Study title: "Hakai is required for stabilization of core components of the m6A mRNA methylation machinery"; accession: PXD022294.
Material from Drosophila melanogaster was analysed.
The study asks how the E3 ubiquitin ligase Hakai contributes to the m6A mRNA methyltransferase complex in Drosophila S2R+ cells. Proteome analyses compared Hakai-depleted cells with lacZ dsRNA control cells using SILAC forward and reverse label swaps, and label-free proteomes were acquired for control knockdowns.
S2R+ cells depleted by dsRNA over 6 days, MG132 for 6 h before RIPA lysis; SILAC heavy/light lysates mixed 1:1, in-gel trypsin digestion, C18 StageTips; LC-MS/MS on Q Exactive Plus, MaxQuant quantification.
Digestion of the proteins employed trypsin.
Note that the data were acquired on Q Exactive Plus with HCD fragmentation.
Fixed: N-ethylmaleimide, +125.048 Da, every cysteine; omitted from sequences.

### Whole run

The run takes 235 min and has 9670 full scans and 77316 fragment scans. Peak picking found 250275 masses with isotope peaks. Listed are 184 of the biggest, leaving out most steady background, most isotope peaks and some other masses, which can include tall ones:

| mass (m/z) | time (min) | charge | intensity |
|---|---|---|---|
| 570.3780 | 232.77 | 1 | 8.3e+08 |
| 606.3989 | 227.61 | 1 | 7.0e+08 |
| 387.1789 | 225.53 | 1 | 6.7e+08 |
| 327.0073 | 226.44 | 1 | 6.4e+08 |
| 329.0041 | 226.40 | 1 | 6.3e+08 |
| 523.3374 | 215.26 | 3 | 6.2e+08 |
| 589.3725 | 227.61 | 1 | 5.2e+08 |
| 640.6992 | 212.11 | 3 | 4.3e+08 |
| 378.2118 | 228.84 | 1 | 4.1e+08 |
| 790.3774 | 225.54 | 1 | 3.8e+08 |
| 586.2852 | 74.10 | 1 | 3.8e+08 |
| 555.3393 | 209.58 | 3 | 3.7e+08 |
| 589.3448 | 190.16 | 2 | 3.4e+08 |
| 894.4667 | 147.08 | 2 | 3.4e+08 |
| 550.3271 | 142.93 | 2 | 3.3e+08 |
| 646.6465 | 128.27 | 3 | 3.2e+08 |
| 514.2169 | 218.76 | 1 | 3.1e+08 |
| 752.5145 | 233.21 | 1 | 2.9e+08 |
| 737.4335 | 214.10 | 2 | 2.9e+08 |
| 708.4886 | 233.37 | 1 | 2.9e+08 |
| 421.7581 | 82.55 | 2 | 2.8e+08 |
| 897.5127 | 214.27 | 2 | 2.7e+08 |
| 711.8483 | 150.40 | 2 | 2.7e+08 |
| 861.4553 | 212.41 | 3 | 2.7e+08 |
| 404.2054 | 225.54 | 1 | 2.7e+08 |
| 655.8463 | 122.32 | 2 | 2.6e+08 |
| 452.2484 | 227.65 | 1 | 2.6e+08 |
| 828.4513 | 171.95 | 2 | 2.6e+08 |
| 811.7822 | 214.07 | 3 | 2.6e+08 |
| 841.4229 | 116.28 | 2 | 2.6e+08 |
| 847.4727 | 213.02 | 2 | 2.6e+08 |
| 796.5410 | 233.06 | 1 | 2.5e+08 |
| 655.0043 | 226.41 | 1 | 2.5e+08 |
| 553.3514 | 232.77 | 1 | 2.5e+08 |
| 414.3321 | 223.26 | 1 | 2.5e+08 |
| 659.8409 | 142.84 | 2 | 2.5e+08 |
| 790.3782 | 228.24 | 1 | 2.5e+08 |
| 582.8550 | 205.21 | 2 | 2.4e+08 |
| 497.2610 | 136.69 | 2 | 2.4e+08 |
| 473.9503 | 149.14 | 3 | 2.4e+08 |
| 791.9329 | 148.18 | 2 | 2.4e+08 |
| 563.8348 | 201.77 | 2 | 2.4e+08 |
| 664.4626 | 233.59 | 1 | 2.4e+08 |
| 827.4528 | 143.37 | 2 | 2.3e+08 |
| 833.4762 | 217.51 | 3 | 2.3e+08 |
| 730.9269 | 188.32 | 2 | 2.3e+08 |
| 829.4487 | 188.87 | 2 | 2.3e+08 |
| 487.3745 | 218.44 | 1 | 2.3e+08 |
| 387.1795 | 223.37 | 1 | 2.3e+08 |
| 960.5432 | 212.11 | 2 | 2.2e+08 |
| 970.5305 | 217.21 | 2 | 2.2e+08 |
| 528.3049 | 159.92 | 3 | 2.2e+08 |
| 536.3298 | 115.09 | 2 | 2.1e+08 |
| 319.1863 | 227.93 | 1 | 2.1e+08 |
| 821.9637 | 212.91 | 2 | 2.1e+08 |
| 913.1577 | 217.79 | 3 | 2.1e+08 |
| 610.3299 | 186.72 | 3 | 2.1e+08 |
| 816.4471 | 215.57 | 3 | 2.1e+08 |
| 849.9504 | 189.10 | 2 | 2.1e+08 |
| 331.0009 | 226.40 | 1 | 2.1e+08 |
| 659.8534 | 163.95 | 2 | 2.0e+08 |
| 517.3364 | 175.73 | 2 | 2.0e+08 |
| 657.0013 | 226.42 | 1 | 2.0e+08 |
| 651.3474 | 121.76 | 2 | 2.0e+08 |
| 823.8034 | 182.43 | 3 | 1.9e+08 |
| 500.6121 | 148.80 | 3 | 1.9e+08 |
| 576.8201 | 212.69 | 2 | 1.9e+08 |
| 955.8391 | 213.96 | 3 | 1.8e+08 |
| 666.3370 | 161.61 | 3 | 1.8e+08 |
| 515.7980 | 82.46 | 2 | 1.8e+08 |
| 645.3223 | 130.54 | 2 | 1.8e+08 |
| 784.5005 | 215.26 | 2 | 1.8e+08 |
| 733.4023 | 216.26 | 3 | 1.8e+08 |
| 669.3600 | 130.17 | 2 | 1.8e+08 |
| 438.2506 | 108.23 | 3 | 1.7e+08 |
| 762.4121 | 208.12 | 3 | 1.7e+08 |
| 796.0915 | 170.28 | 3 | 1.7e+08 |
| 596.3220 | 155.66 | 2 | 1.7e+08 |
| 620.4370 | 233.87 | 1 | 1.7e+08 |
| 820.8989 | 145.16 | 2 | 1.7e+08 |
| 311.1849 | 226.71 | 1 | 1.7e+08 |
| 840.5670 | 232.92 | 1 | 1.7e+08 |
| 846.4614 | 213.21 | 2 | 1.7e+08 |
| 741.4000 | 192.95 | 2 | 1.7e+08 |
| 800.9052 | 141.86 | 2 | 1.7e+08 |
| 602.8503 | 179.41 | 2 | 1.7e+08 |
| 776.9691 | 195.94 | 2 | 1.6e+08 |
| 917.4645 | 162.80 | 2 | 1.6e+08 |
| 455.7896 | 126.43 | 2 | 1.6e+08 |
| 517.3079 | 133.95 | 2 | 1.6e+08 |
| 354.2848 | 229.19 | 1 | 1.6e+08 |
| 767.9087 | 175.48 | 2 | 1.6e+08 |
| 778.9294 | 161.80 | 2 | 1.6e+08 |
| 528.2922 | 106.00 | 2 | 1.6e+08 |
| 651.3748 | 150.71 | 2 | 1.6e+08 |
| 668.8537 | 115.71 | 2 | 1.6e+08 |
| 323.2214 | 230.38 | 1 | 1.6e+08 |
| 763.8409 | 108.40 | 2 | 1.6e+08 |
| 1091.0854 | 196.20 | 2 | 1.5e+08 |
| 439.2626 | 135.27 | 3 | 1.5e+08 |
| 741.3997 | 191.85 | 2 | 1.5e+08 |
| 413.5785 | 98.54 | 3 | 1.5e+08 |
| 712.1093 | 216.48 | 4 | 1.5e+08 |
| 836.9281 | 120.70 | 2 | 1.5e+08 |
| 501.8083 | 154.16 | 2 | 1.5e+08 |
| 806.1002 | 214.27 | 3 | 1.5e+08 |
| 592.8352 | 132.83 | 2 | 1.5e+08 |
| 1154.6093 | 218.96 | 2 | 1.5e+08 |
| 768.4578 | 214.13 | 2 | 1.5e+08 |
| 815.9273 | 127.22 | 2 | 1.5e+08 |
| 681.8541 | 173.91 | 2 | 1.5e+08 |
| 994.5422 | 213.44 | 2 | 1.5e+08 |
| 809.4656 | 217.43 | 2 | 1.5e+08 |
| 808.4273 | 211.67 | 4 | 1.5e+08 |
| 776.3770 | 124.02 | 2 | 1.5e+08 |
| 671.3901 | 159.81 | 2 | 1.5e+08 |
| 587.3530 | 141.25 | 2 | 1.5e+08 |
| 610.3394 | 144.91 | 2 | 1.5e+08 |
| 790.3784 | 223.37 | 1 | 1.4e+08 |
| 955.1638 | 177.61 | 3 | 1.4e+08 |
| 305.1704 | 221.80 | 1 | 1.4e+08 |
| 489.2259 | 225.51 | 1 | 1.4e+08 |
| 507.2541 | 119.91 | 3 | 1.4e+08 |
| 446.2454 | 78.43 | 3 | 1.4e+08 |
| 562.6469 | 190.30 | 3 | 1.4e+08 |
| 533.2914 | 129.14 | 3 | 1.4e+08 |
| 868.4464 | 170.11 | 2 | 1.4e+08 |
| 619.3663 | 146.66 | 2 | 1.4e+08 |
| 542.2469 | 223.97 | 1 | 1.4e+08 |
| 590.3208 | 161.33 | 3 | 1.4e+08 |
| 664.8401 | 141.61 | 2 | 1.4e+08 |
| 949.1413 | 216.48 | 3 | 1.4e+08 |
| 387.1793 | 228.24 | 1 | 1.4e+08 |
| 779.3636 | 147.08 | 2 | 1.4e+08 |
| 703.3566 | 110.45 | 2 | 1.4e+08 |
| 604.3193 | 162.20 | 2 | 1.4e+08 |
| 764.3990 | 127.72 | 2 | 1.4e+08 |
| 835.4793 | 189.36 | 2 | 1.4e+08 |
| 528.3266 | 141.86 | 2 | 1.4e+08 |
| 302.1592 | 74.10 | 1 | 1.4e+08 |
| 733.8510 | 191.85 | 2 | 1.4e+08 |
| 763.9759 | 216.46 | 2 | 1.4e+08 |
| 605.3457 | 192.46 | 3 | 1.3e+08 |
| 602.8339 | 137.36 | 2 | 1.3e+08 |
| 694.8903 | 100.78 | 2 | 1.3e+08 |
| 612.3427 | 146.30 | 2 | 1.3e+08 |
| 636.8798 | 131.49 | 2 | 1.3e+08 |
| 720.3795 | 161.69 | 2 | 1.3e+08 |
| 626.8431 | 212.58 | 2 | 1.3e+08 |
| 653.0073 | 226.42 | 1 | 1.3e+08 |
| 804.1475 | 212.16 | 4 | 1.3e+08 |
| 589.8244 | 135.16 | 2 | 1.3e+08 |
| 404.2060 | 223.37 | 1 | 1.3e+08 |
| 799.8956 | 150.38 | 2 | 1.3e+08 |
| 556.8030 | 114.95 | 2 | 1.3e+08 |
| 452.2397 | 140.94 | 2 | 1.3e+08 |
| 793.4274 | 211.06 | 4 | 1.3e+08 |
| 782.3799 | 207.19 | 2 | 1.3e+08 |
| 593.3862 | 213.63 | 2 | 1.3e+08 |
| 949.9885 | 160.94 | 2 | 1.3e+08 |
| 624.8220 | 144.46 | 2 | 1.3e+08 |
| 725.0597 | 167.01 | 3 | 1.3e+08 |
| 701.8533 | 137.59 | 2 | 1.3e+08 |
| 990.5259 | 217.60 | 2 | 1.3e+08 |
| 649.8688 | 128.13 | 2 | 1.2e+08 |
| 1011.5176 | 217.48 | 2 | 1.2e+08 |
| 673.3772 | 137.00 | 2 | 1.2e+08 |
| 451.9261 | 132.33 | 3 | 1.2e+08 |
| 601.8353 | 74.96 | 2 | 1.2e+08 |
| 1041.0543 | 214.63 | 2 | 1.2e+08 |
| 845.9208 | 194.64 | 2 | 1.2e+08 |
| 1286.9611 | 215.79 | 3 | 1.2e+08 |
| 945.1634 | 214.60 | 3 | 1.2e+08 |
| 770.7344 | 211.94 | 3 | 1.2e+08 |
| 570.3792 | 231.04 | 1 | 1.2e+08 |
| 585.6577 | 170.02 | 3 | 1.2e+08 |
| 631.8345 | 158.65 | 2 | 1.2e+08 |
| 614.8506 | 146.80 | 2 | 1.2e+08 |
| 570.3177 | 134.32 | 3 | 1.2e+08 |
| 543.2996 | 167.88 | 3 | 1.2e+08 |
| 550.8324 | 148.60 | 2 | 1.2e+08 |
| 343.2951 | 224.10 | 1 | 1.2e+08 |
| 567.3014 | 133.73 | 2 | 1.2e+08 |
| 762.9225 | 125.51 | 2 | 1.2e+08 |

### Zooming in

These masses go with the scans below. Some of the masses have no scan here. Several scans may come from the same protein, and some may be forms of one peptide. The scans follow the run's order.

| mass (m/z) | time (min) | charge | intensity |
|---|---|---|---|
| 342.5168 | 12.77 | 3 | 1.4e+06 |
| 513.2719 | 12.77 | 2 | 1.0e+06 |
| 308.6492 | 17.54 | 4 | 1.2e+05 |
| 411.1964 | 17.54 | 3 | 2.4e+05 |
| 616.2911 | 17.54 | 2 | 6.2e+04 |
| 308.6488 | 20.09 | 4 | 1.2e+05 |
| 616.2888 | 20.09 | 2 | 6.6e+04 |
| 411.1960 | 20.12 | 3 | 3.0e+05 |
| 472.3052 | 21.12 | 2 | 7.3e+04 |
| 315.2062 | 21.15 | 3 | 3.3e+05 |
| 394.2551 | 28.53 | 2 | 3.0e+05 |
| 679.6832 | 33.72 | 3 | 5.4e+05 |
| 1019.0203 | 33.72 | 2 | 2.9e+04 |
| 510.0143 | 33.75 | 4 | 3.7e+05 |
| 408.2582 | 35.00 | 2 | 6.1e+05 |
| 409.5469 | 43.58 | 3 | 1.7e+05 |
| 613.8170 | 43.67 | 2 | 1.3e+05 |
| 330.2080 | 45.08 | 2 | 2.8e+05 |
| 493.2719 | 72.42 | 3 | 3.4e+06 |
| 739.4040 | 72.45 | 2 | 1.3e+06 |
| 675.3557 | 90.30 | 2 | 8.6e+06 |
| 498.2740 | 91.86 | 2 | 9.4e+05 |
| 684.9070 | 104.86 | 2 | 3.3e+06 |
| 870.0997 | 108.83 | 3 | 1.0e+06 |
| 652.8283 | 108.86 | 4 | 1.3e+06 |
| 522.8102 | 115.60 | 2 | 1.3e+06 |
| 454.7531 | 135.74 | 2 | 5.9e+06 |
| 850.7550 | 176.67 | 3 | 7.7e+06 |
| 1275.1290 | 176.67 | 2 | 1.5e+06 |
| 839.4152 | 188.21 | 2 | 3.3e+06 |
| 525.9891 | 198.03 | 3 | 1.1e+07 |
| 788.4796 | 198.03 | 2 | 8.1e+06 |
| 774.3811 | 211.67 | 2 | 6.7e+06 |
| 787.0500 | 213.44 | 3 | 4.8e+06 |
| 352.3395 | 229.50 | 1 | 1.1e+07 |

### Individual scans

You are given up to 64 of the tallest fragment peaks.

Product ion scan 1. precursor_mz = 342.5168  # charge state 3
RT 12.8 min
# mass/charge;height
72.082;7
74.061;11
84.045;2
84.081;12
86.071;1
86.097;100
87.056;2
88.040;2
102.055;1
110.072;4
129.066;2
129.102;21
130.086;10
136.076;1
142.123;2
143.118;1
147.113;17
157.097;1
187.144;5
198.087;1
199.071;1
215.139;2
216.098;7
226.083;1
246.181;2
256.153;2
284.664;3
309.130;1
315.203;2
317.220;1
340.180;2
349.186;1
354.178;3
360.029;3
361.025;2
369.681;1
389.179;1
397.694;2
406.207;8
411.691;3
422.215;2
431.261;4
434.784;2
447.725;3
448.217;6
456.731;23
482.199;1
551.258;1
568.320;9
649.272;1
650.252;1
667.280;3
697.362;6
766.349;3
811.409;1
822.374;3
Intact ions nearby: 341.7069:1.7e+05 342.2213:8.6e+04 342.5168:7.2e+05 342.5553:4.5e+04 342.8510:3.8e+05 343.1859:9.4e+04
Ion assignments: 147.113 (y1); 74.061 (y1^2); 246.181 (y2); 317.220 (y3); 431.261 (y4); 568.320 (y5); 284.664 (y5^2); 697.362 (y6); 349.186 (y6^2); 811.409 (y7); 406.207 (y7^2); 456.731 (y8^2); 215.139 (b2); 129.102 (y1-18); 130.086 (y1-17); 340.180 (y6-18^2); 397.694 (y7-17^2); 447.725 (y8-18^2); 448.217 (y8-17^2); 187.144 (a2); 198.087 (TN-18 internal); 216.098 (TN internal); 422.215 (HNAV internal); 482.199 (TNEH internal); 72.082 (imm(V)); 84.045 (imm(E-18)); 84.081 (imm(K-17)); 86.097 (imm(L/I)); 87.056 (imm(N)); 102.055 (imm(E)); 110.072 (imm(H))
Call: ITNEHNAVK
Estimated probability: 99%
Next best: none

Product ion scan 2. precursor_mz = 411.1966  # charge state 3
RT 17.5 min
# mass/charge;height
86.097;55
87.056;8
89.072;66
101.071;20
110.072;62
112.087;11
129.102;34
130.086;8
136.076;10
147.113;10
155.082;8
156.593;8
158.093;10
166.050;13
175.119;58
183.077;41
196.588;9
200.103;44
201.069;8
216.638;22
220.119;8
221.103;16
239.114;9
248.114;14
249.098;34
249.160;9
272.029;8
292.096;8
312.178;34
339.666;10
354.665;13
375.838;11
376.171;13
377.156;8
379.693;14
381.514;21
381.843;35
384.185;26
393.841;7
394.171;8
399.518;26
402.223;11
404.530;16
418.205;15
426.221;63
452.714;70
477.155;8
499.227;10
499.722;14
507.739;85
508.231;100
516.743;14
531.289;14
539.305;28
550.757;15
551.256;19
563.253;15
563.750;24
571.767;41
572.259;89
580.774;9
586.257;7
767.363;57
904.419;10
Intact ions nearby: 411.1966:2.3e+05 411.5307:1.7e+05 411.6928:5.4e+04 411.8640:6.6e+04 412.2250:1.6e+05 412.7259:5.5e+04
Ion assignments: 175.119 (y1); 312.178 (y2); 156.593 (y2^2); 426.221 (y3); 539.305 (y4); 767.363 (y5); 384.185 (y5^2); 904.419 (y6); 452.714 (y6^2); 516.743 (y7^2); 580.774 (y8^2); 200.103 (b2); 158.093 (y1-17); 508.231 (y7-17^2); 572.259 (y8-17^2); 183.077 (b2-17); 86.097 (imm(L/I)); 87.056 (imm(N)); 101.071 (imm(Q)); 110.072 (imm(H)); 112.087 (imm(R-17))
Call: AQQHCINHR
Estimated probability: 99%
Next best: none

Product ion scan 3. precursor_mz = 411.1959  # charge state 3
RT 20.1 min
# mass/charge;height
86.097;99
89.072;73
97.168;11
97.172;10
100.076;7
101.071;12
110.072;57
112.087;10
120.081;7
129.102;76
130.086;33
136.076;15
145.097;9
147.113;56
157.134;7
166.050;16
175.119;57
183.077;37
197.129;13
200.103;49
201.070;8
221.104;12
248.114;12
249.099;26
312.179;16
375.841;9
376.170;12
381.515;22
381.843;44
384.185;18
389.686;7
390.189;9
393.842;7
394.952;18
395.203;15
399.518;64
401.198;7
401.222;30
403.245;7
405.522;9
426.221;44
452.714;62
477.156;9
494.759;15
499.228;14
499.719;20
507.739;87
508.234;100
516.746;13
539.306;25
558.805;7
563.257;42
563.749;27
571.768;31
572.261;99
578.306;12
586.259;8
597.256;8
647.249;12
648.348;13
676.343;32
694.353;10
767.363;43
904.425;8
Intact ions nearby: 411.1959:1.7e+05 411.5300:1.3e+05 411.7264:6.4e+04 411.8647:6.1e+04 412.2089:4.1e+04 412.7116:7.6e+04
The same precursor as scan 2, but 3 min later. Shared peaks include scan 2's y2, y3, y4, y5, y5^2, y6, y6^2 and y7^2.
Ion assignments: 175.119 (y1); 312.179 (y2); 426.221 (y3); 539.306 (y4); 767.363 (y5); 384.185 (y5^2); 904.425 (y6); 452.714 (y6^2); 516.746 (y7^2); 200.103 (b2); 508.234 (y7-17^2); 572.261 (y8-17^2); 183.077 (b2-17); 405.522 (parent-17^3); 86.097 (imm(L/I)); 101.071 (imm(Q)); 110.072 (imm(H)); 112.087 (imm(R-17))
Call: AQQHCINHR
Estimated probability: 99%
Next best: none

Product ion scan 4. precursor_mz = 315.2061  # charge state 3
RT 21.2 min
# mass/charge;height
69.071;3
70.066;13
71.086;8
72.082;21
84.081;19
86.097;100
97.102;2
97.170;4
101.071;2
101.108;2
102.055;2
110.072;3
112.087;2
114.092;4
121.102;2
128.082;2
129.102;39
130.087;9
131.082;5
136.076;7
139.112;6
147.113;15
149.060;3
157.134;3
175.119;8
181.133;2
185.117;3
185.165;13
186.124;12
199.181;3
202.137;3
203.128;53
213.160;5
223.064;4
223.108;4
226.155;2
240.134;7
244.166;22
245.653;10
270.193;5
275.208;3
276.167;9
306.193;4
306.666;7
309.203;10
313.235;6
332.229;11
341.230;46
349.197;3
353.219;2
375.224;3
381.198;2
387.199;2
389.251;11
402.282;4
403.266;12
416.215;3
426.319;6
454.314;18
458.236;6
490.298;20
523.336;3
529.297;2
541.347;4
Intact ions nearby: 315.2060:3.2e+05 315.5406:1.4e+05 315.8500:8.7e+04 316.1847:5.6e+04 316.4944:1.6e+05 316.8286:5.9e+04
Ion assignments: 147.113 (y1); 275.208 (y2); 332.229 (y3); 403.266 (y4); 202.137 (y4^2); 490.298 (y5); 245.653 (y5^2); 270.193 (b2); 341.230 (b3); 454.314 (b4); 541.347 (b5); 129.102 (y1-18); 130.087 (y1-17); 523.336 (b5-18); 313.235 (a3); 426.319 (a4); 309.203 (parent-18^3); 186.124 (GK internal); 84.081 (imm(K-17)); 86.097 (imm(L/I)); 101.108 (imm(K)); 112.087 (imm(R-17))
Call: RLALSAGKK
Estimated probability: 99%
Next best: none

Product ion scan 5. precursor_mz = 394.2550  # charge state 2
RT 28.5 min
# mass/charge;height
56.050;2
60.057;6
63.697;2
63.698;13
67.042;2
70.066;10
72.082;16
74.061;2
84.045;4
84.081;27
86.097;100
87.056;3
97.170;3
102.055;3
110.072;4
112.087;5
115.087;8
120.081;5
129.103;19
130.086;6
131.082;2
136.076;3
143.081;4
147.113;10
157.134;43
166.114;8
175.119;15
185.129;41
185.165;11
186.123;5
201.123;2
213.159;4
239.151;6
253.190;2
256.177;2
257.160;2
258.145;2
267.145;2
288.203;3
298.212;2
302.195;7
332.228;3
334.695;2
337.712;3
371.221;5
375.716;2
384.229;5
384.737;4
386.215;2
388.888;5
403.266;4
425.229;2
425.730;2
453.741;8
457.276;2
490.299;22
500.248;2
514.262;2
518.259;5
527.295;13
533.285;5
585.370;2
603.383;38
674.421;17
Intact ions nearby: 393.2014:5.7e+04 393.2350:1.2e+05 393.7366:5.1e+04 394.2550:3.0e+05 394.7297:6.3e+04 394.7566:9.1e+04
Compared with scan 4, the neutral mass is about 156.10 Da lighter. The peaks in common include scan 4's y1, y3, y4 and y5. Shifted by that mass: scan 4's b3 to 185.129 (b2 here), b4 to 298.212 (b3 here).
Ion assignments: 147.113 (y1); 332.228 (y3); 403.266 (y4); 490.299 (y5); 603.383 (y6); 302.195 (y6^2); 674.421 (y7); 337.712 (y7^2); 185.129 (b2); 298.212 (b3); 129.103 (y1-18); 130.086 (y1-17); 585.370 (y6-18); 157.134 (a2); 186.123 (GK internal); 201.123 (LS internal); 257.160 (AGK internal); 84.081 (imm(K-17)); 86.097 (imm(L/I))
Call: LALSAGKK
Estimated probability: 99%
Next best: none

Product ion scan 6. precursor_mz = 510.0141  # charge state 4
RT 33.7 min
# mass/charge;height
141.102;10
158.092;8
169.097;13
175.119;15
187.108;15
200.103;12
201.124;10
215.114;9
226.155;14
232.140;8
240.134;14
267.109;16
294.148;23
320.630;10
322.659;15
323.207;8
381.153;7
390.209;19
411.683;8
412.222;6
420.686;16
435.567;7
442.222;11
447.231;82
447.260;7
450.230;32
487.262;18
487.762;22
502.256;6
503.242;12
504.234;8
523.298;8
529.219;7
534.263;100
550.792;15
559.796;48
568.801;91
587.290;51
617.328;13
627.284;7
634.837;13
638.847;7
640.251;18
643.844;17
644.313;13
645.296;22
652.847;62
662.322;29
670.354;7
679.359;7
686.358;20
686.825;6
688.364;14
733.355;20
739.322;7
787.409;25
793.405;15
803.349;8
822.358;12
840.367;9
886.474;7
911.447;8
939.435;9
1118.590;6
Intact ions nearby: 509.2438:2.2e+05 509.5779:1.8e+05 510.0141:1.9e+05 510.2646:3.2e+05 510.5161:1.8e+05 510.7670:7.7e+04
Ion assignments: 175.119 (y1); 232.140 (y2); 390.209 (y4); 447.231 (y5); 534.263 (y6); 662.322 (y7); 733.355 (y8); 226.155 (b2); 323.207 (b3); 568.801 (b11^2); 617.328 (b12^2); 652.847 (b13^2); 435.567 (b13^3); 688.364 (b14^2); 158.092 (y1-17); 215.114 (y2-17); 644.313 (y7-18); 645.296 (y7-17); 322.659 (y7-18^2); 442.222 (y10-18^2); 1118.590 (b11-18); 559.796 (b11-18^2); 643.844 (b13-18^2); 679.359 (b14-18^2); 141.102 (PA-28 internal); 169.097 (PA internal); 200.103 (AQ internal); 240.134 (PAA internal)
Call: KPPKPTDSPSTPAAQSGGTGR
Estimated probability: 99%
Next best: none

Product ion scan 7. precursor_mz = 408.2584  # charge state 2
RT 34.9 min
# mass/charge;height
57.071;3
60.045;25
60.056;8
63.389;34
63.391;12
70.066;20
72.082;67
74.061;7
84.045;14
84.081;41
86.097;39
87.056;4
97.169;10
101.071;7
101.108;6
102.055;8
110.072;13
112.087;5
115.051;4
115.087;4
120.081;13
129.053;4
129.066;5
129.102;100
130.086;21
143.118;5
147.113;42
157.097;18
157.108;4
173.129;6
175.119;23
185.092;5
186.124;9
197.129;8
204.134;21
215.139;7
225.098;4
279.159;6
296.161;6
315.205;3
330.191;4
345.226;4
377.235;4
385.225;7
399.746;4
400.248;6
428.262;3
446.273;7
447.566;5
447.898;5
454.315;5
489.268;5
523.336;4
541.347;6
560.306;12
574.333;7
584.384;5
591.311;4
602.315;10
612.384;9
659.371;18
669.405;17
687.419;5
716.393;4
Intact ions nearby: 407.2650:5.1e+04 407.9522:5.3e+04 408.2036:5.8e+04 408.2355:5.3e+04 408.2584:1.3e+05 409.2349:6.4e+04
Relative to scan 4, the neutral mass is about 128.09 Da lighter. The peaks in common include that scan's b4, b5 and y1. Shifted by that mass: scan 4's y3 to 204.134 (y2 here).
Ion assignments: 147.113 (y1); 204.134 (y2); 454.315 (b4); 541.347 (b5); 612.384 (b6); 669.405 (b7); 129.102 (y1-18); 130.086 (y1-17); 186.124 (y2-18); 523.336 (b5-18); 584.384 (a6); 399.746 (parent-17^2); 60.045 (imm(S)); 84.081 (imm(K-17)); 86.097 (imm(L/I)); 101.108 (imm(K)); 112.087 (imm(R-17))
Call: RLALSAGK
Estimated probability: 65%
Next best: none

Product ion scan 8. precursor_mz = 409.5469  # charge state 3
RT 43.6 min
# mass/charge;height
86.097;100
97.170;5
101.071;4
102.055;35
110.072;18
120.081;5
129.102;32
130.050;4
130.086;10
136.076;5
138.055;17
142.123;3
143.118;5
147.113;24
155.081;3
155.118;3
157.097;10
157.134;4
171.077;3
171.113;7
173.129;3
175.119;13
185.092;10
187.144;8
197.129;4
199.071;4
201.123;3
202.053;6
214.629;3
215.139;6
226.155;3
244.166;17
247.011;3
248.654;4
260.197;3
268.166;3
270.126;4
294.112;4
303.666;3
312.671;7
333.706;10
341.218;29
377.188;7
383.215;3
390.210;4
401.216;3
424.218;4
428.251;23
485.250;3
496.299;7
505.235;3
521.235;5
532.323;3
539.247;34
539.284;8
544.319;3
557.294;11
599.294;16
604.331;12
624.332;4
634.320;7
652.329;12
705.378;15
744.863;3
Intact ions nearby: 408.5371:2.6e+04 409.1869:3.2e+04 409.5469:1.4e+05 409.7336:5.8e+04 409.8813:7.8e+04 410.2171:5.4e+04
Ion assignments: 147.113 (y1); 244.166 (y2); 341.218 (y3); 171.113 (y3^2); 428.251 (y4); 214.629 (y4^2); 557.294 (y5); 129.102 (y1-18); 130.086 (y1-17); 226.155 (y2-18); 539.284 (y5-18); 199.071 (b2-18); 424.218 (b4-18); 539.247 (b5-18); 270.126 (b5-18^2); 652.329 (b6-18); 102.055 (a1); 157.097 (SP-28 internal); 185.092 (SP internal); 86.097 (imm(L/I))
Call: ESKPDIESPPK
Estimated probability: 99%
Next best: none

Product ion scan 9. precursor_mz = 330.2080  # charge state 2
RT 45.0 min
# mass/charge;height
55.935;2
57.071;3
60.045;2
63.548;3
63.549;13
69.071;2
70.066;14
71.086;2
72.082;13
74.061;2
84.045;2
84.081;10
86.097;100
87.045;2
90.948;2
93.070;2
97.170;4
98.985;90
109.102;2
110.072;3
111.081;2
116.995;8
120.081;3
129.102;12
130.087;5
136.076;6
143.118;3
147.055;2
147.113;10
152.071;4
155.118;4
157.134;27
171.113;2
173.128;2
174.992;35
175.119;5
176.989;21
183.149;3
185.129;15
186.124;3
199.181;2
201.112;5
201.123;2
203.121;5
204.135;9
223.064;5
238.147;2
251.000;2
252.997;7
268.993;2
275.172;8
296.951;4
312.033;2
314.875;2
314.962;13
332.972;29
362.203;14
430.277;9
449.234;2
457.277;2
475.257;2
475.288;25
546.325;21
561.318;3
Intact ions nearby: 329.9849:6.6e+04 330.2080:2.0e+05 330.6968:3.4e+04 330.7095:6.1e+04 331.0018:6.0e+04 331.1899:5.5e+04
Relative to scan 5, the neutral mass is about 128.09 Da lighter. The peaks in common include scan 5's b2 and y1. Moved by the same mass, divided by the ion's charge: that scan's y3 to 204.135 (y2 here), y4 to 275.172 (y3 here), y5 to 362.203 (y4 here), y6 to 475.288 (y5 here), y6^2 to 238.147 (y5^2 here).
Ion assignments: 147.113 (y1); 204.135 (y2); 275.172 (y3); 362.203 (y4); 475.288 (y5); 238.147 (y5^2); 546.325 (y6); 185.129 (b2); 129.102 (y1-18); 130.087 (y1-17); 186.124 (y2-18); 457.277 (y5-18); 157.134 (a2); 60.045 (imm(S)); 84.081 (imm(K-17)); 86.097 (imm(L/I))
Call: LALSAGK
Estimated probability: 99%
Next best: none

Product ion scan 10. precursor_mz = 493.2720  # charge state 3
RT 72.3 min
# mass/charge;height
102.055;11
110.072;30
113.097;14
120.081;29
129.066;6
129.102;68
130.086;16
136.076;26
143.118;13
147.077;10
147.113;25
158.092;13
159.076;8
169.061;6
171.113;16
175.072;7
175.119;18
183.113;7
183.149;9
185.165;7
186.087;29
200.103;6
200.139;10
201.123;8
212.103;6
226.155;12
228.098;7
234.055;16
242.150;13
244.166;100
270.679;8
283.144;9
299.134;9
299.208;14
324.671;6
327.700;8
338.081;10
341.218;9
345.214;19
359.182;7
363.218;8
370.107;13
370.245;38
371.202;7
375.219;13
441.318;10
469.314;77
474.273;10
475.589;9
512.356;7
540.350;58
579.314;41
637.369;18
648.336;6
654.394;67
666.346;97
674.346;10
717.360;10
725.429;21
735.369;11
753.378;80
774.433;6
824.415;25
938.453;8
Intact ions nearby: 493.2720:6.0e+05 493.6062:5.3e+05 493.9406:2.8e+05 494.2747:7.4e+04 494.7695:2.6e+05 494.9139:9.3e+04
Ion assignments: 147.113 (y1); 244.166 (y2); 345.214 (y3); 579.314 (y5); 666.346 (y6); 753.378 (y7); 824.415 (y8); 938.453 (y9); 200.139 (b2); 299.208 (b3); 370.245 (b4); 469.314 (b5); 540.350 (b6); 270.679 (b6^2); 654.394 (b7); 327.700 (b7^2); 725.429 (b8); 363.218 (b8^2); 129.102 (y1-18); 130.086 (y1-17); 474.273 (y4-18); 648.336 (y6-18); 324.671 (y6-18^2); 735.369 (y7-18); 183.113 (b2-17); 226.155 (b5-18^2); 637.369 (b7-17); 441.318 (a5); 512.356 (a6); 143.118 (AV-28 internal); 147.077 (SS-28 internal); 158.092 (AN-28 internal); 159.076 (AS internal); 171.113 (AV internal); 175.072 (SS internal); 186.087 (AN internal); 242.150 (AVA internal); 341.218 (AVAV internal); 120.081 (imm(F))
Call: KAVAVANASSSFTPK
Estimated probability: 99%
Next best: none

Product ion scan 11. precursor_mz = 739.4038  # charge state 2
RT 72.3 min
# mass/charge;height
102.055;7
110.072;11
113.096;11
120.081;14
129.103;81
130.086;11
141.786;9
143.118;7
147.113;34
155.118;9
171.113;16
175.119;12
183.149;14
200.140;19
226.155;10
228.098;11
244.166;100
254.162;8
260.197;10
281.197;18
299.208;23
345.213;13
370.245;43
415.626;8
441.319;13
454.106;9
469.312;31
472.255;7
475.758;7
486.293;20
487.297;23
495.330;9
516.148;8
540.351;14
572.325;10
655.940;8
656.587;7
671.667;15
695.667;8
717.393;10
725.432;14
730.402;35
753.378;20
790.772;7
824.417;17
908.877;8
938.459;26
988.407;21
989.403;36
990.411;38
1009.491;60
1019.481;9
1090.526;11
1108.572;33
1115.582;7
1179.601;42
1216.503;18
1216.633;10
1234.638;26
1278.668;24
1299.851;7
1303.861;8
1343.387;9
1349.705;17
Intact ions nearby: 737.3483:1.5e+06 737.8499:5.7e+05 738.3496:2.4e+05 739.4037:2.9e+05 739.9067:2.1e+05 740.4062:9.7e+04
Same neutral mass as scan 10, at another charge and at about the same time. Shared peaks include scan 10's b6, b8, y1, y2, y3, y7, y8 and y9.
Ion assignments: 147.113 (y1); 244.166 (y2); 345.213 (y3); 753.378 (y7); 824.417 (y8); 938.459 (y9); 1009.491 (y10); 1108.572 (y11); 1179.601 (y12); 1278.668 (y13); 1349.705 (y14); 200.140 (b2); 299.208 (b3); 370.245 (b4); 469.312 (b5); 540.351 (b6); 725.432 (b8); 1234.638 (b13); 129.103 (y1-18); 130.086 (y1-17); 226.155 (y2-18); 281.197 (b3-18); 1115.582 (b12-18); 1216.633 (b13-18); 441.319 (a5); 730.402 (parent-18^2); 143.118 (AV-28 internal); 171.113 (AV internal); 120.081 (imm(F))
Call: KAVAVANASSSFTPK
Estimated probability: 99%
Next best: none

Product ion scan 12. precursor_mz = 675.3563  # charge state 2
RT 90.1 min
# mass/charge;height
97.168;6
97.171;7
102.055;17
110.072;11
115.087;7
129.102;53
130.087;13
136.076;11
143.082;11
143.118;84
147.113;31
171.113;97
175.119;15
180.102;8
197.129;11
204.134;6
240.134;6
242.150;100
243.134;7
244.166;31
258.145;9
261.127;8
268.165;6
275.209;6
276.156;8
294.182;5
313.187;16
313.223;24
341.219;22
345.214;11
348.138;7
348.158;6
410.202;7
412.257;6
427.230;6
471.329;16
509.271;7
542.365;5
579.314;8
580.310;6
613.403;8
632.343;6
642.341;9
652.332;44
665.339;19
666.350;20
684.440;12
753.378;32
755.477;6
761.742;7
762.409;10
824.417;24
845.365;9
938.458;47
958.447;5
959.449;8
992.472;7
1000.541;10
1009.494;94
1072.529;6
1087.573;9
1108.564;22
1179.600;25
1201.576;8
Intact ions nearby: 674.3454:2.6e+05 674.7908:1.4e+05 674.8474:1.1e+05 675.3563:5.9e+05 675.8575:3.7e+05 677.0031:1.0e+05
Relative to scan 11, this peptide measures about 128.10 Da lighter. Shared peaks include that scan's y2, y3, y7, y8, y9, y10, y11 and y12. Shifted by that mass: scan 11's b3 to 171.113 (b2 here), b4 to 242.150 (b3 here), b5 to 341.219 (b4 here), b6 to 412.257 (b5 here).
Ion assignments: 147.113 (y1); 244.166 (y2); 345.214 (y3); 579.314 (y5); 666.350 (y6); 753.378 (y7); 824.417 (y8); 938.458 (y9); 1009.494 (y10); 1108.564 (y11); 1179.600 (y12); 171.113 (b2); 242.150 (b3); 341.219 (b4); 412.257 (b5); 129.102 (y1-18); 130.087 (y1-17); 992.472 (y10-17); 509.271 (b6-17); 580.310 (b7-17); 143.118 (a2); 313.223 (a4)
Call: AVAVANASSSFTPK
Estimated probability: 99%
Next best: none

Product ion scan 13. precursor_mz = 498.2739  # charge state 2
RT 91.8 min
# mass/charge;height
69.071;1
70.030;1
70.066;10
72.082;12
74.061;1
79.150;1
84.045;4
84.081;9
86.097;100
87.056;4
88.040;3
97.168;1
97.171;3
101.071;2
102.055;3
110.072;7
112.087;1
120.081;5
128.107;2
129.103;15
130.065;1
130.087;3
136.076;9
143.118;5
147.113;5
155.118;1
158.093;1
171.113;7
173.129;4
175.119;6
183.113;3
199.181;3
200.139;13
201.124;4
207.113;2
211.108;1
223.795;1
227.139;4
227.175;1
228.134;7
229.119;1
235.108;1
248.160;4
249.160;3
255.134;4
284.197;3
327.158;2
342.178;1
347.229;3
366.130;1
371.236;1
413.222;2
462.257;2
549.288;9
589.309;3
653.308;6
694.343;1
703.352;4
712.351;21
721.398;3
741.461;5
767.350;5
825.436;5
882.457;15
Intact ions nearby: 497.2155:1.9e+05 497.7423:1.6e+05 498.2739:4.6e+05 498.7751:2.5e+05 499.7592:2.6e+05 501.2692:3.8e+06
Ion assignments: 147.113 (y1); 248.160 (y2); 347.229 (y3); 462.257 (y4); 549.288 (y5); 712.351 (y6); 825.436 (y7); 413.222 (y7^2); 882.457 (y8); 171.113 (b2); 284.197 (b3); 129.103 (y1-18); 130.087 (y1-17); 694.343 (y6-18); 143.118 (a2); 173.129 (VT-28 internal); 183.113 (VT-18 internal); 201.124 (VT internal); 366.130 (YSD internal); 72.082 (imm(V)); 74.061 (imm(T)); 84.081 (imm(K-17)); 86.097 (imm(L/I)); 88.040 (imm(D)); 136.076 (imm(Y))
Call: LGIYSDVTK
Estimated probability: 99%
Next best: none

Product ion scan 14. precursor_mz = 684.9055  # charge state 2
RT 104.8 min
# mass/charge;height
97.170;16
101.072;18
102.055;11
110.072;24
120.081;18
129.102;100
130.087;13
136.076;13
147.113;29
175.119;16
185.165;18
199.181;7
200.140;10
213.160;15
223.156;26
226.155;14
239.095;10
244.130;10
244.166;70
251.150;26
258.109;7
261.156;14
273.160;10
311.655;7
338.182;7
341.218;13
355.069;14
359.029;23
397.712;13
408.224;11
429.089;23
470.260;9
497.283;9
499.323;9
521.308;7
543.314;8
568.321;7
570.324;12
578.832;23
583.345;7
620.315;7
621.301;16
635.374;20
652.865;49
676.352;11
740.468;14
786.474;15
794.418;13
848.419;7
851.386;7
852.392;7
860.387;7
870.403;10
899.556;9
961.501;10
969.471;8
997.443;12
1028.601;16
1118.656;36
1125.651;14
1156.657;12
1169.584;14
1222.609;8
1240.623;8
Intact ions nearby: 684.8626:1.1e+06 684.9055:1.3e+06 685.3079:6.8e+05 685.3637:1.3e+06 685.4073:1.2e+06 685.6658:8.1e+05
Ion assignments: 147.113 (y1); 244.166 (y2); 786.474 (y7); 899.556 (y8); 1028.601 (y9); 1156.657 (y10); 578.832 (y10^2); 635.374 (y11^2); 213.160 (b2); 341.218 (b3); 470.260 (b4); 583.345 (b5); 1125.651 (b10); 129.102 (y1-18); 130.087 (y1-17); 226.155 (y2-18); 570.324 (y10-17^2); 185.165 (a2); 101.072 (imm(Q)); 102.055 (imm(E))
Call: VLQELKEATLPK
Estimated probability: 99%
Next best: none

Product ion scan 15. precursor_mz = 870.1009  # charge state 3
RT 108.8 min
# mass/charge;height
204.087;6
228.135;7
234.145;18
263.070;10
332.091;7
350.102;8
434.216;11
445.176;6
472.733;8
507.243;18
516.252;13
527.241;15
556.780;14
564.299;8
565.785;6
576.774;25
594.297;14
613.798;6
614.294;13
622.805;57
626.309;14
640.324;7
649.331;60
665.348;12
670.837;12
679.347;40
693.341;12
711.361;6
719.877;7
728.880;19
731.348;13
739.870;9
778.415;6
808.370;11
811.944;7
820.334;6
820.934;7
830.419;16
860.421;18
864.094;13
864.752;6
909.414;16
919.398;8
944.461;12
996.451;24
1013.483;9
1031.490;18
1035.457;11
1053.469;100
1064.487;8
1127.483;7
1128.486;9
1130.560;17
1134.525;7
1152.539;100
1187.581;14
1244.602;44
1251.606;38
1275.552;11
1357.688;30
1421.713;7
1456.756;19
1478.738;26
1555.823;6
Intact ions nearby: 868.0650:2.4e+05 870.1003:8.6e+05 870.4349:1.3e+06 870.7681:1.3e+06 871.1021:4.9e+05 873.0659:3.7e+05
Ion assignments: 234.145 (y2); 564.299 (y5); 693.341 (y6); 808.370 (y7); 909.414 (y8); 996.451 (y9); 1053.469 (y10); 527.241 (y10^2); 1152.539 (y11); 576.774 (y11^2); 1251.606 (y12); 626.309 (y12^2); 1421.713 (y14); 711.361 (y14^2); 1478.738 (y15); 739.870 (y15^2); 434.216 (b3); 731.348 (b6); 830.419 (b7); 944.461 (b8); 472.733 (b8^2); 1031.490 (b9); 516.252 (b9^2); 1130.560 (b10); 565.785 (b10^2); 1187.581 (b11); 594.297 (b11^2); 1244.602 (b12); 622.805 (b12^2); 1357.688 (b13); 679.347 (b13^2); 1456.756 (b14); 728.880 (b14^2); 1555.823 (b15); 778.415 (b15^2); 1035.457 (y10-18); 1134.525 (y11-18); 1013.483 (b9-18); 507.243 (b9-18^2); 556.780 (b10-18^2); 613.798 (b12-18^2); 614.294 (b12-17^2); 670.837 (b13-17^2); 719.877 (b14-18^2); 864.094 (parent-18^3); 228.135 (GGL internal)
Call: NYRPAEVNSVGGLVVGSTDESKDSK
Estimated probability: 99%
Next best: none

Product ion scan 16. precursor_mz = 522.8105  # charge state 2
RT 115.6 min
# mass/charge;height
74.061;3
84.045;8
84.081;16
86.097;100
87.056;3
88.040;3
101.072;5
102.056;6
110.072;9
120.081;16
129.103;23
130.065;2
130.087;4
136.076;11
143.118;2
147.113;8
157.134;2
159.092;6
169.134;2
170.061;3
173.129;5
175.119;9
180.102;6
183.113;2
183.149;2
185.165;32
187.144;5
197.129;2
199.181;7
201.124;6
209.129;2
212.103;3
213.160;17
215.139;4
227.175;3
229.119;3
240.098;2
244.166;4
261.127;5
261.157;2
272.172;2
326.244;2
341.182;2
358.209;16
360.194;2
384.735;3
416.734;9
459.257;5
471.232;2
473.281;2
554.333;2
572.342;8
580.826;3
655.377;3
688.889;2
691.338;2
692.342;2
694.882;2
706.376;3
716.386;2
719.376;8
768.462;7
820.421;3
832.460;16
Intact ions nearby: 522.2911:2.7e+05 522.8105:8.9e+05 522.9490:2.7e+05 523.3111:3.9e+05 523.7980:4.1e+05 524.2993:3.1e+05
Ion assignments: 147.113 (y1); 261.157 (y2); 358.209 (y3); 459.257 (y4); 572.342 (y5); 719.376 (y6); 360.194 (y6^2); 832.460 (y7); 416.734 (y7^2); 213.160 (b2); 326.244 (b3); 473.281 (b4); 129.103 (y1-18); 130.087 (y1-17); 341.182 (y3-17); 554.333 (y5-18); 655.377 (y6-64); 768.462 (y7-64); 384.735 (y7-64^2); 185.165 (a2); 187.144 (LT-28 internal); 197.129 (LT-18 internal); 212.103 (PN internal); 215.139 (LT internal); 261.127 (LM(+15.99) internal); 74.061 (imm(T)); 84.081 (imm(K-17)); 86.097 (imm(L/I)); 87.056 (imm(N))
Call: LVLM(+15.99)LTPNK
Estimated probability: 99%
Next best: none

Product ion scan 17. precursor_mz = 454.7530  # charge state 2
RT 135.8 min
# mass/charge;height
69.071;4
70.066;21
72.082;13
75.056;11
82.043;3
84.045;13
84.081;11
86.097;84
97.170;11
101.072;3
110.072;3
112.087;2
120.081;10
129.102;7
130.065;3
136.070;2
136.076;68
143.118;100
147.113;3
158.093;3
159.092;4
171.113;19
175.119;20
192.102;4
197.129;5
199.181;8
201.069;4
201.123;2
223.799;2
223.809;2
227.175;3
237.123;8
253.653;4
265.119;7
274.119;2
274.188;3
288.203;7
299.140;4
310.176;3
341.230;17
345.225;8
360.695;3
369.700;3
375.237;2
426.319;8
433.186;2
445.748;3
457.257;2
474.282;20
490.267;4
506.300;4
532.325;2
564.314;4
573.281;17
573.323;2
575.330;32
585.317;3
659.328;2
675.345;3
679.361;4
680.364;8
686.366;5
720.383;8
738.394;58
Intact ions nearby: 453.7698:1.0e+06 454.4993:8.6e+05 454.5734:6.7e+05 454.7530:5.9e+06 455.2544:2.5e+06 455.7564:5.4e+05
Ion assignments: 175.119 (y1); 288.203 (y2); 474.282 (y3); 575.330 (y4); 738.394 (y5); 369.700 (y5^2); 171.113 (b2); 158.093 (y1-17); 457.257 (y3-17); 720.383 (y5-18); 360.695 (y5-18^2); 143.118 (a2); 445.748 (parent-18^2); 237.123 (YT-28 internal); 265.119 (YT internal); 86.097 (imm(L/I)); 112.087 (imm(R-17)); 136.076 (imm(Y)); 159.092 (imm(W))
Call: GIYTWLR
Estimated probability: 99%
Next best: none

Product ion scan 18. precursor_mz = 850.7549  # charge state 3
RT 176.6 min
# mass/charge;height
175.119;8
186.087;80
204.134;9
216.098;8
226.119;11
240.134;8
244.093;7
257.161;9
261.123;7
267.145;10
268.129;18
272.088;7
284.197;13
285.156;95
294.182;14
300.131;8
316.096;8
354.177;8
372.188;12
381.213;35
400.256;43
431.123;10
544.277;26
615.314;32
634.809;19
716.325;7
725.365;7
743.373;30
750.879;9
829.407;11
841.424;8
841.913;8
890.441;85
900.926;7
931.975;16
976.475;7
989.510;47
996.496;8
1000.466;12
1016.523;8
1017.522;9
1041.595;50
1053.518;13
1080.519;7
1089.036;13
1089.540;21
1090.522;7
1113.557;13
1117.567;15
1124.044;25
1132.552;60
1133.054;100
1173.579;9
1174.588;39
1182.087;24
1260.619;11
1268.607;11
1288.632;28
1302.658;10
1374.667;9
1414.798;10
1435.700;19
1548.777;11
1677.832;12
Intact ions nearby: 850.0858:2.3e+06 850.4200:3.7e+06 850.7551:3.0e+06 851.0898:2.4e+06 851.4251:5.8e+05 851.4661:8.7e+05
Ion assignments: 294.182 (y2); 381.213 (y3); 544.277 (y4); 615.314 (y5); 743.373 (y6); 890.441 (y7); 989.510 (y8); 1117.567 (y9); 1174.588 (y10); 1288.632 (y11); 1435.700 (y12); 1548.777 (y13); 1677.832 (y14); 931.975 (y16^2); 996.496 (y17^2); 1053.518 (y18^2); 1089.036 (y19^2); 1132.552 (y20^2); 1182.087 (y21^2); 186.087 (b2); 285.156 (b3); 372.188 (b4); 1000.466 (b10); 1113.557 (b11); 1260.619 (b12); 1374.667 (b13); 725.365 (y6-18); 1080.519 (y19-17^2); 1124.044 (y20-17^2); 1173.579 (y21-17^2); 267.145 (b3-18); 268.129 (b3-17); 354.177 (b4-18); 257.161 (a3); 216.098 (NE-28 internal); 244.093 (NE internal); 300.131 (NGQ internal); 1089.540 (y19^2 iso1); 1133.054 (y20^2 iso1)
Call: NAVSANEGKELFNGQVFQAYSFK selected as M+2
Estimated probability: 99%
Next best: none

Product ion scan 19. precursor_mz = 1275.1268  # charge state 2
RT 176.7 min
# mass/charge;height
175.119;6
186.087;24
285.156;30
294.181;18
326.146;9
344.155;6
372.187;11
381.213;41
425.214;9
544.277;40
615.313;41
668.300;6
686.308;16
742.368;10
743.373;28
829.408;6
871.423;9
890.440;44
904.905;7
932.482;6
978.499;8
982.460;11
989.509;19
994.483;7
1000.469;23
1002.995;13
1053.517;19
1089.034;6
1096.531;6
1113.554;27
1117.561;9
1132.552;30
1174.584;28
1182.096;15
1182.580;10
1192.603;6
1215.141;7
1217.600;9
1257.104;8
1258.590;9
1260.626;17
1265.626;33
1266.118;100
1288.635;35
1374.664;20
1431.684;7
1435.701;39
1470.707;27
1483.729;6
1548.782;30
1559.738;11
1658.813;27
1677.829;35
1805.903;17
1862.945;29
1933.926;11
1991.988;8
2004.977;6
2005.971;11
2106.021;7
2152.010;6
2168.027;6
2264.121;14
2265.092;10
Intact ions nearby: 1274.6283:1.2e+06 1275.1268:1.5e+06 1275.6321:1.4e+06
Ion assignments: 294.181 (y2); 381.213 (y3); 544.277 (y4); 615.313 (y5); 743.373 (y6); 890.440 (y7); 989.509 (y8); 1117.561 (y9); 1174.584 (y10); 1288.635 (y11); 1435.701 (y12); 1548.782 (y13); 1677.829 (y14); 1862.945 (y16); 1991.988 (y17); 2106.021 (y18); 1053.517 (y18^2); 1089.034 (y19^2); 1132.552 (y20^2); 1182.096 (y21^2); 1217.600 (y22^2); 186.087 (b2); 285.156 (b3); 372.187 (b4); 686.308 (b7); 871.423 (b9); 1000.469 (b10); 1113.554 (b11); 1260.626 (b12); 1374.664 (b13); 1431.684 (b14); 1559.738 (b15); 1658.813 (b16); 1933.926 (b18); 2004.977 (b19); 1002.995 (b19^2); 2168.027 (b20); 425.214 (b5-18); 668.300 (b7-18); 982.460 (b10-18); 1096.531 (b11-17); 994.483 (b19-17^2); 1265.626 (parent-18^2); 1266.118 (parent-17^2); 2005.971 (b19 iso1)
Call: NAVSANEGKELFNGQVFQAYSFK selected as M+1
Estimated probability: 99%
Next best: none

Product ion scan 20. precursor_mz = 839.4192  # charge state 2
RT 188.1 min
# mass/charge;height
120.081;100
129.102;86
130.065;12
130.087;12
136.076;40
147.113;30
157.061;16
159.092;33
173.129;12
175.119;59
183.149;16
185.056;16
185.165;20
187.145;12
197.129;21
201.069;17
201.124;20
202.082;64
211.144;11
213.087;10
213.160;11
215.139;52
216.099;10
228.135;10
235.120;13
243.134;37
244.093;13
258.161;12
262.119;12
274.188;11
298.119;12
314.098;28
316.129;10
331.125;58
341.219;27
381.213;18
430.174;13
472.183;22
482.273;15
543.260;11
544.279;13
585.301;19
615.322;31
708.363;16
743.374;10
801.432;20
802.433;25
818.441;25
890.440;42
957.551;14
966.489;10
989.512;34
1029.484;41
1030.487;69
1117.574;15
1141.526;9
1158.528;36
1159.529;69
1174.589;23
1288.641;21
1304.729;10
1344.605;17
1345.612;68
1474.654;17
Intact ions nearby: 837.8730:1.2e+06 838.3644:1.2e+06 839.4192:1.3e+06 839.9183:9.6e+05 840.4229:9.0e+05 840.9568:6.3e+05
Ion assignments: 147.113 (y1); 381.213 (y3); 544.279 (y4); 615.322 (y5); 743.374 (y6); 890.440 (y7); 989.512 (y8); 1117.574 (y9); 1174.589 (y10); 1288.641 (y11); 243.134 (b2); 129.102 (y1-18); 130.087 (y1-17); 543.260 (b5-18); 215.139 (a2); 120.081 (imm(F)); 136.076 (imm(Y))
Call: ELFNGQVFQAYSFK
Estimated probability: 99%
Next best: none

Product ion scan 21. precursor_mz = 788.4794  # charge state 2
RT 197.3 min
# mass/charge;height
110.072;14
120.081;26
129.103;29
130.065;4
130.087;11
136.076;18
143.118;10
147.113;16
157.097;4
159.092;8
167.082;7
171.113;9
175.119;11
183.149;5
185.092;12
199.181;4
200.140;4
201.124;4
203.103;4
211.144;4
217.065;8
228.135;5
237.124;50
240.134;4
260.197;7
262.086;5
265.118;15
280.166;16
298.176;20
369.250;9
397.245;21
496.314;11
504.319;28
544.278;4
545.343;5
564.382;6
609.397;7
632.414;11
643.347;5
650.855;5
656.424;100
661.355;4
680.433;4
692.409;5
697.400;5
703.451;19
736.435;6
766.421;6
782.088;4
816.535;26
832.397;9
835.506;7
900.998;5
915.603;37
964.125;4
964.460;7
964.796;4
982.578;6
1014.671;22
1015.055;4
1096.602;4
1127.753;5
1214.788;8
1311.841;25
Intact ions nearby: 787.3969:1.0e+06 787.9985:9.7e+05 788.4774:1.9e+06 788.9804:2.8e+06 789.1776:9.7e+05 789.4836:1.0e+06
Ion assignments: 147.113 (y1); 260.197 (y2); 504.319 (y4); 632.414 (y5); 703.451 (y6); 816.535 (y7); 915.603 (y8); 1014.671 (y9); 1127.753 (y10); 564.382 (y10^2); 1214.788 (y11); 1311.841 (y12); 656.424 (y12^2); 265.118 (b2); 661.355 (b6); 129.103 (y1-18); 130.087 (y1-17); 544.278 (b5-18); 643.347 (b6-18); 237.124 (a2); 157.097 (PS-28 internal); 167.082 (PS-18 internal); 185.092 (PS internal); 200.140 (AK internal); 201.124 (SL internal); 280.166 (PSL-18 internal); 298.176 (PSL internal); 397.245 (PSLV internal); 496.314 (PSLVV internal); 609.397 (PSLVVL internal); 120.081 (imm(F)); 136.076 (imm(Y))
Call: TYPSLVVLAKPFLK
Estimated probability: 99%
Next best: none

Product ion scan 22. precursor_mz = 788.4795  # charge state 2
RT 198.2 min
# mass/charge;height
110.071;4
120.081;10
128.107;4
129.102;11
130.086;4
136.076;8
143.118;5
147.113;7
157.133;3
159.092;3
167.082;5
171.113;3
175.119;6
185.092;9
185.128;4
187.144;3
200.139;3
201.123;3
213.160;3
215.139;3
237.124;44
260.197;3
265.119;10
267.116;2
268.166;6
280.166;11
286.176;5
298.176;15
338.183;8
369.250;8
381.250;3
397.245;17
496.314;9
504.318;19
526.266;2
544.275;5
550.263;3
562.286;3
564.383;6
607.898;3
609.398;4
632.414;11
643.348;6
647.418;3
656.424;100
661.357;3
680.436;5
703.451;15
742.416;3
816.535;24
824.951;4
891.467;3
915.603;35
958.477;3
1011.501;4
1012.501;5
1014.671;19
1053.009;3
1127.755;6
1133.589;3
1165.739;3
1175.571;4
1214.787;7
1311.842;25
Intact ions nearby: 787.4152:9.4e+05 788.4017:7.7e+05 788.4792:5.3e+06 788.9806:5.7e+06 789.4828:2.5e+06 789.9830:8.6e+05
The same precursor as scan 21. Shared peaks include that scan's y7, y8, y9, y10, y10^2, y11, y12 and y12^2.
Ion assignments: 147.113 (y1); 260.197 (y2); 504.318 (y4); 632.414 (y5); 703.451 (y6); 816.535 (y7); 915.603 (y8); 1014.671 (y9); 1127.755 (y10); 564.383 (y10^2); 1214.787 (y11); 607.898 (y11^2); 1311.842 (y12); 656.424 (y12^2); 265.119 (b2); 562.286 (b5); 661.357 (b6); 129.102 (y1-18); 130.086 (y1-17); 647.418 (y12-18^2); 544.275 (b5-18); 643.348 (b6-18); 742.416 (b7-18); 237.124 (a2); 157.133 (LA-28 internal); 167.082 (PS-18 internal); 185.092 (PS internal); 185.128 (LA internal); 200.139 (AK internal); 201.123 (SL internal); 213.160 (LV internal); 280.166 (PSL-18 internal); 298.176 (PSL internal); 397.245 (PSLV internal); 496.314 (PSLVV internal); 609.398 (PSLVVL internal); 120.081 (imm(F)); 136.076 (imm(Y))
Call: TYPSLVVLAKPFLK
Estimated probability: 99%
Next best: none

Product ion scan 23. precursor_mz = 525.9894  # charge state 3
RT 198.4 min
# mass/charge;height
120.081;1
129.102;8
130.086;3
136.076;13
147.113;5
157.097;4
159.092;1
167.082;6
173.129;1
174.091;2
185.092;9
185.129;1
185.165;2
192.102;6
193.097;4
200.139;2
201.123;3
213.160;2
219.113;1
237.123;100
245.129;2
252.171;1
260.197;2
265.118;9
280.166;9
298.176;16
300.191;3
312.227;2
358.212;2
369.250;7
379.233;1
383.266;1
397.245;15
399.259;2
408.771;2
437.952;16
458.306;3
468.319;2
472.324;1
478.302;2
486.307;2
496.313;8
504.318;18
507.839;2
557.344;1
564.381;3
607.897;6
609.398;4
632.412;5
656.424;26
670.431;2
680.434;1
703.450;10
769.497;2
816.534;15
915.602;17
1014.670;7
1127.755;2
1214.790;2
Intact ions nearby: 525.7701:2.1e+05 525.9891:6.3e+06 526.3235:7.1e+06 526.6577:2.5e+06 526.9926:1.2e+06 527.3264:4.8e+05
Same neutral mass as scan 22, at another charge and at about the same time. Recurring here: that scan's y7, y8, y9, y10, y10^2, y11, y11^2 and y12^2.
Ion assignments: 147.113 (y1); 260.197 (y2); 504.318 (y4); 632.412 (y5); 703.450 (y6); 816.534 (y7); 408.771 (y7^2); 915.602 (y8); 458.306 (y8^2); 1014.670 (y9); 507.839 (y9^2); 1127.755 (y10); 564.381 (y10^2); 1214.790 (y11); 607.897 (y11^2); 656.424 (y12^2); 437.952 (y12^3); 265.118 (b2); 129.102 (y1-18); 130.086 (y1-17); 486.307 (y4-18); 237.123 (a2); 157.097 (PS-28 internal); 167.082 (PS-18 internal); 173.129 (SL-28 internal); 185.092 (PS internal); 185.129 (LA internal); 185.165 (LV-28 internal); 200.139 (AK internal); 201.123 (SL internal); 213.160 (LV internal); 245.129 (PF internal); 280.166 (PSL-18 internal); 298.176 (PSL internal); 300.191 (SLV internal); 312.227 (LVV internal); 358.212 (PFL internal); 383.266 (VVLA internal); 397.245 (PSLV internal); 399.259 (SLVV internal); 496.313 (PSLVV internal); 609.398 (PSLVVL internal); 120.081 (imm(F)); 136.076 (imm(Y))
Call: TYPSLVVLAKPFLK
Estimated probability: 99%
Next best: none

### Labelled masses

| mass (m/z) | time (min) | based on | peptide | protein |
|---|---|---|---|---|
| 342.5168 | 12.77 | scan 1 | ITNEHNAVK | row |
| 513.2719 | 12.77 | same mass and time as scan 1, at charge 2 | ITNEHNAVK | row |
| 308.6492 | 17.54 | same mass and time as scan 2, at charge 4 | AQQHCINHR | row |
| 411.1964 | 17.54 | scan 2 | AQQHCINHR | row |
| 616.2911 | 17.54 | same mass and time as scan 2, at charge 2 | AQQHCINHR | row |
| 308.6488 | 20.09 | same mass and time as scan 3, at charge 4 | AQQHCINHR | row |
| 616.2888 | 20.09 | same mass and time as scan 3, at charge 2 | AQQHCINHR | row |
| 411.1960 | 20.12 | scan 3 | AQQHCINHR | row |
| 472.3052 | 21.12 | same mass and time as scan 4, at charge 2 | RLALSAGKK | row |
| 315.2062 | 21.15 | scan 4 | RLALSAGKK | row |
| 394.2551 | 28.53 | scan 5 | LALSAGKK | row |
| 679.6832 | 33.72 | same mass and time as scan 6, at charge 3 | KPPKPTDSPSTPAAQSGGTGR | row |
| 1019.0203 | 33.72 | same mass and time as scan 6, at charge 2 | KPPKPTDSPSTPAAQSGGTGR | row |
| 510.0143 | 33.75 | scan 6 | KPPKPTDSPSTPAAQSGGTGR | row |
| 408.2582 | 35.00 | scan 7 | RLALSAGK (uncertain) | row, if the peptide is right |
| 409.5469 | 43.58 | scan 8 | ESKPDIESPPK | row |
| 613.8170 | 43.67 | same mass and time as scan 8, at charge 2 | ESKPDIESPPK | row |
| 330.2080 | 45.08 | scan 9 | LALSAGK | row |
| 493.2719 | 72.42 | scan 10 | KAVAVANASSSFTPK | row |
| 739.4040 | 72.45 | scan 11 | KAVAVANASSSFTPK | row |
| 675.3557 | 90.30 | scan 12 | AVAVANASSSFTPK | row |
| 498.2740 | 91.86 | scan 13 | LGIYSDVTK | row |
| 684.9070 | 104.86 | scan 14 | VLQELKEATLPK | row |
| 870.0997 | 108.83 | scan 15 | NYRPAEVNSVGGLVVGSTDESKDSK | row |
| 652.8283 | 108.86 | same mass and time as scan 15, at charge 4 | NYRPAEVNSVGGLVVGSTDESKDSK | row |
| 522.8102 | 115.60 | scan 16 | LVLM(+15.99)LTPNK | row |
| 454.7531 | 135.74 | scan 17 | GIYTWLR | row |
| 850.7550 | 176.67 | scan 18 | NAVSANEGKELFNGQVFQAYSFK selected as M+2 | row |
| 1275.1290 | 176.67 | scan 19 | NAVSANEGKELFNGQVFQAYSFK selected as M+1 | row |
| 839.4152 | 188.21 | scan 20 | ELFNGQVFQAYSFK | row |
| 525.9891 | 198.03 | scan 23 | TYPSLVVLAKPFLK | row |
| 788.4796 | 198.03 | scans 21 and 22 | TYPSLVVLAKPFLK | row |
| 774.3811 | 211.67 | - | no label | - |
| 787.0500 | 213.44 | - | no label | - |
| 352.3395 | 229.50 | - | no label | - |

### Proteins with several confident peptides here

- Scans 1, 2, 3, 4, 5, 6, 8, 9, 10, 11, 12, 13, 14, 15, 16, 17, 18, 19, 20, 21, 22 and 23: 17 peptides of Relative of woc, isoform C (row, A0A0B4KER0). These scans cover residues 31-39, 44-66, 69-101, 131-153, 180-215, 229-242, 259-267, 280-288, 294-302 and 368-374 of its 1301 residues. Scan 7 may belong here too.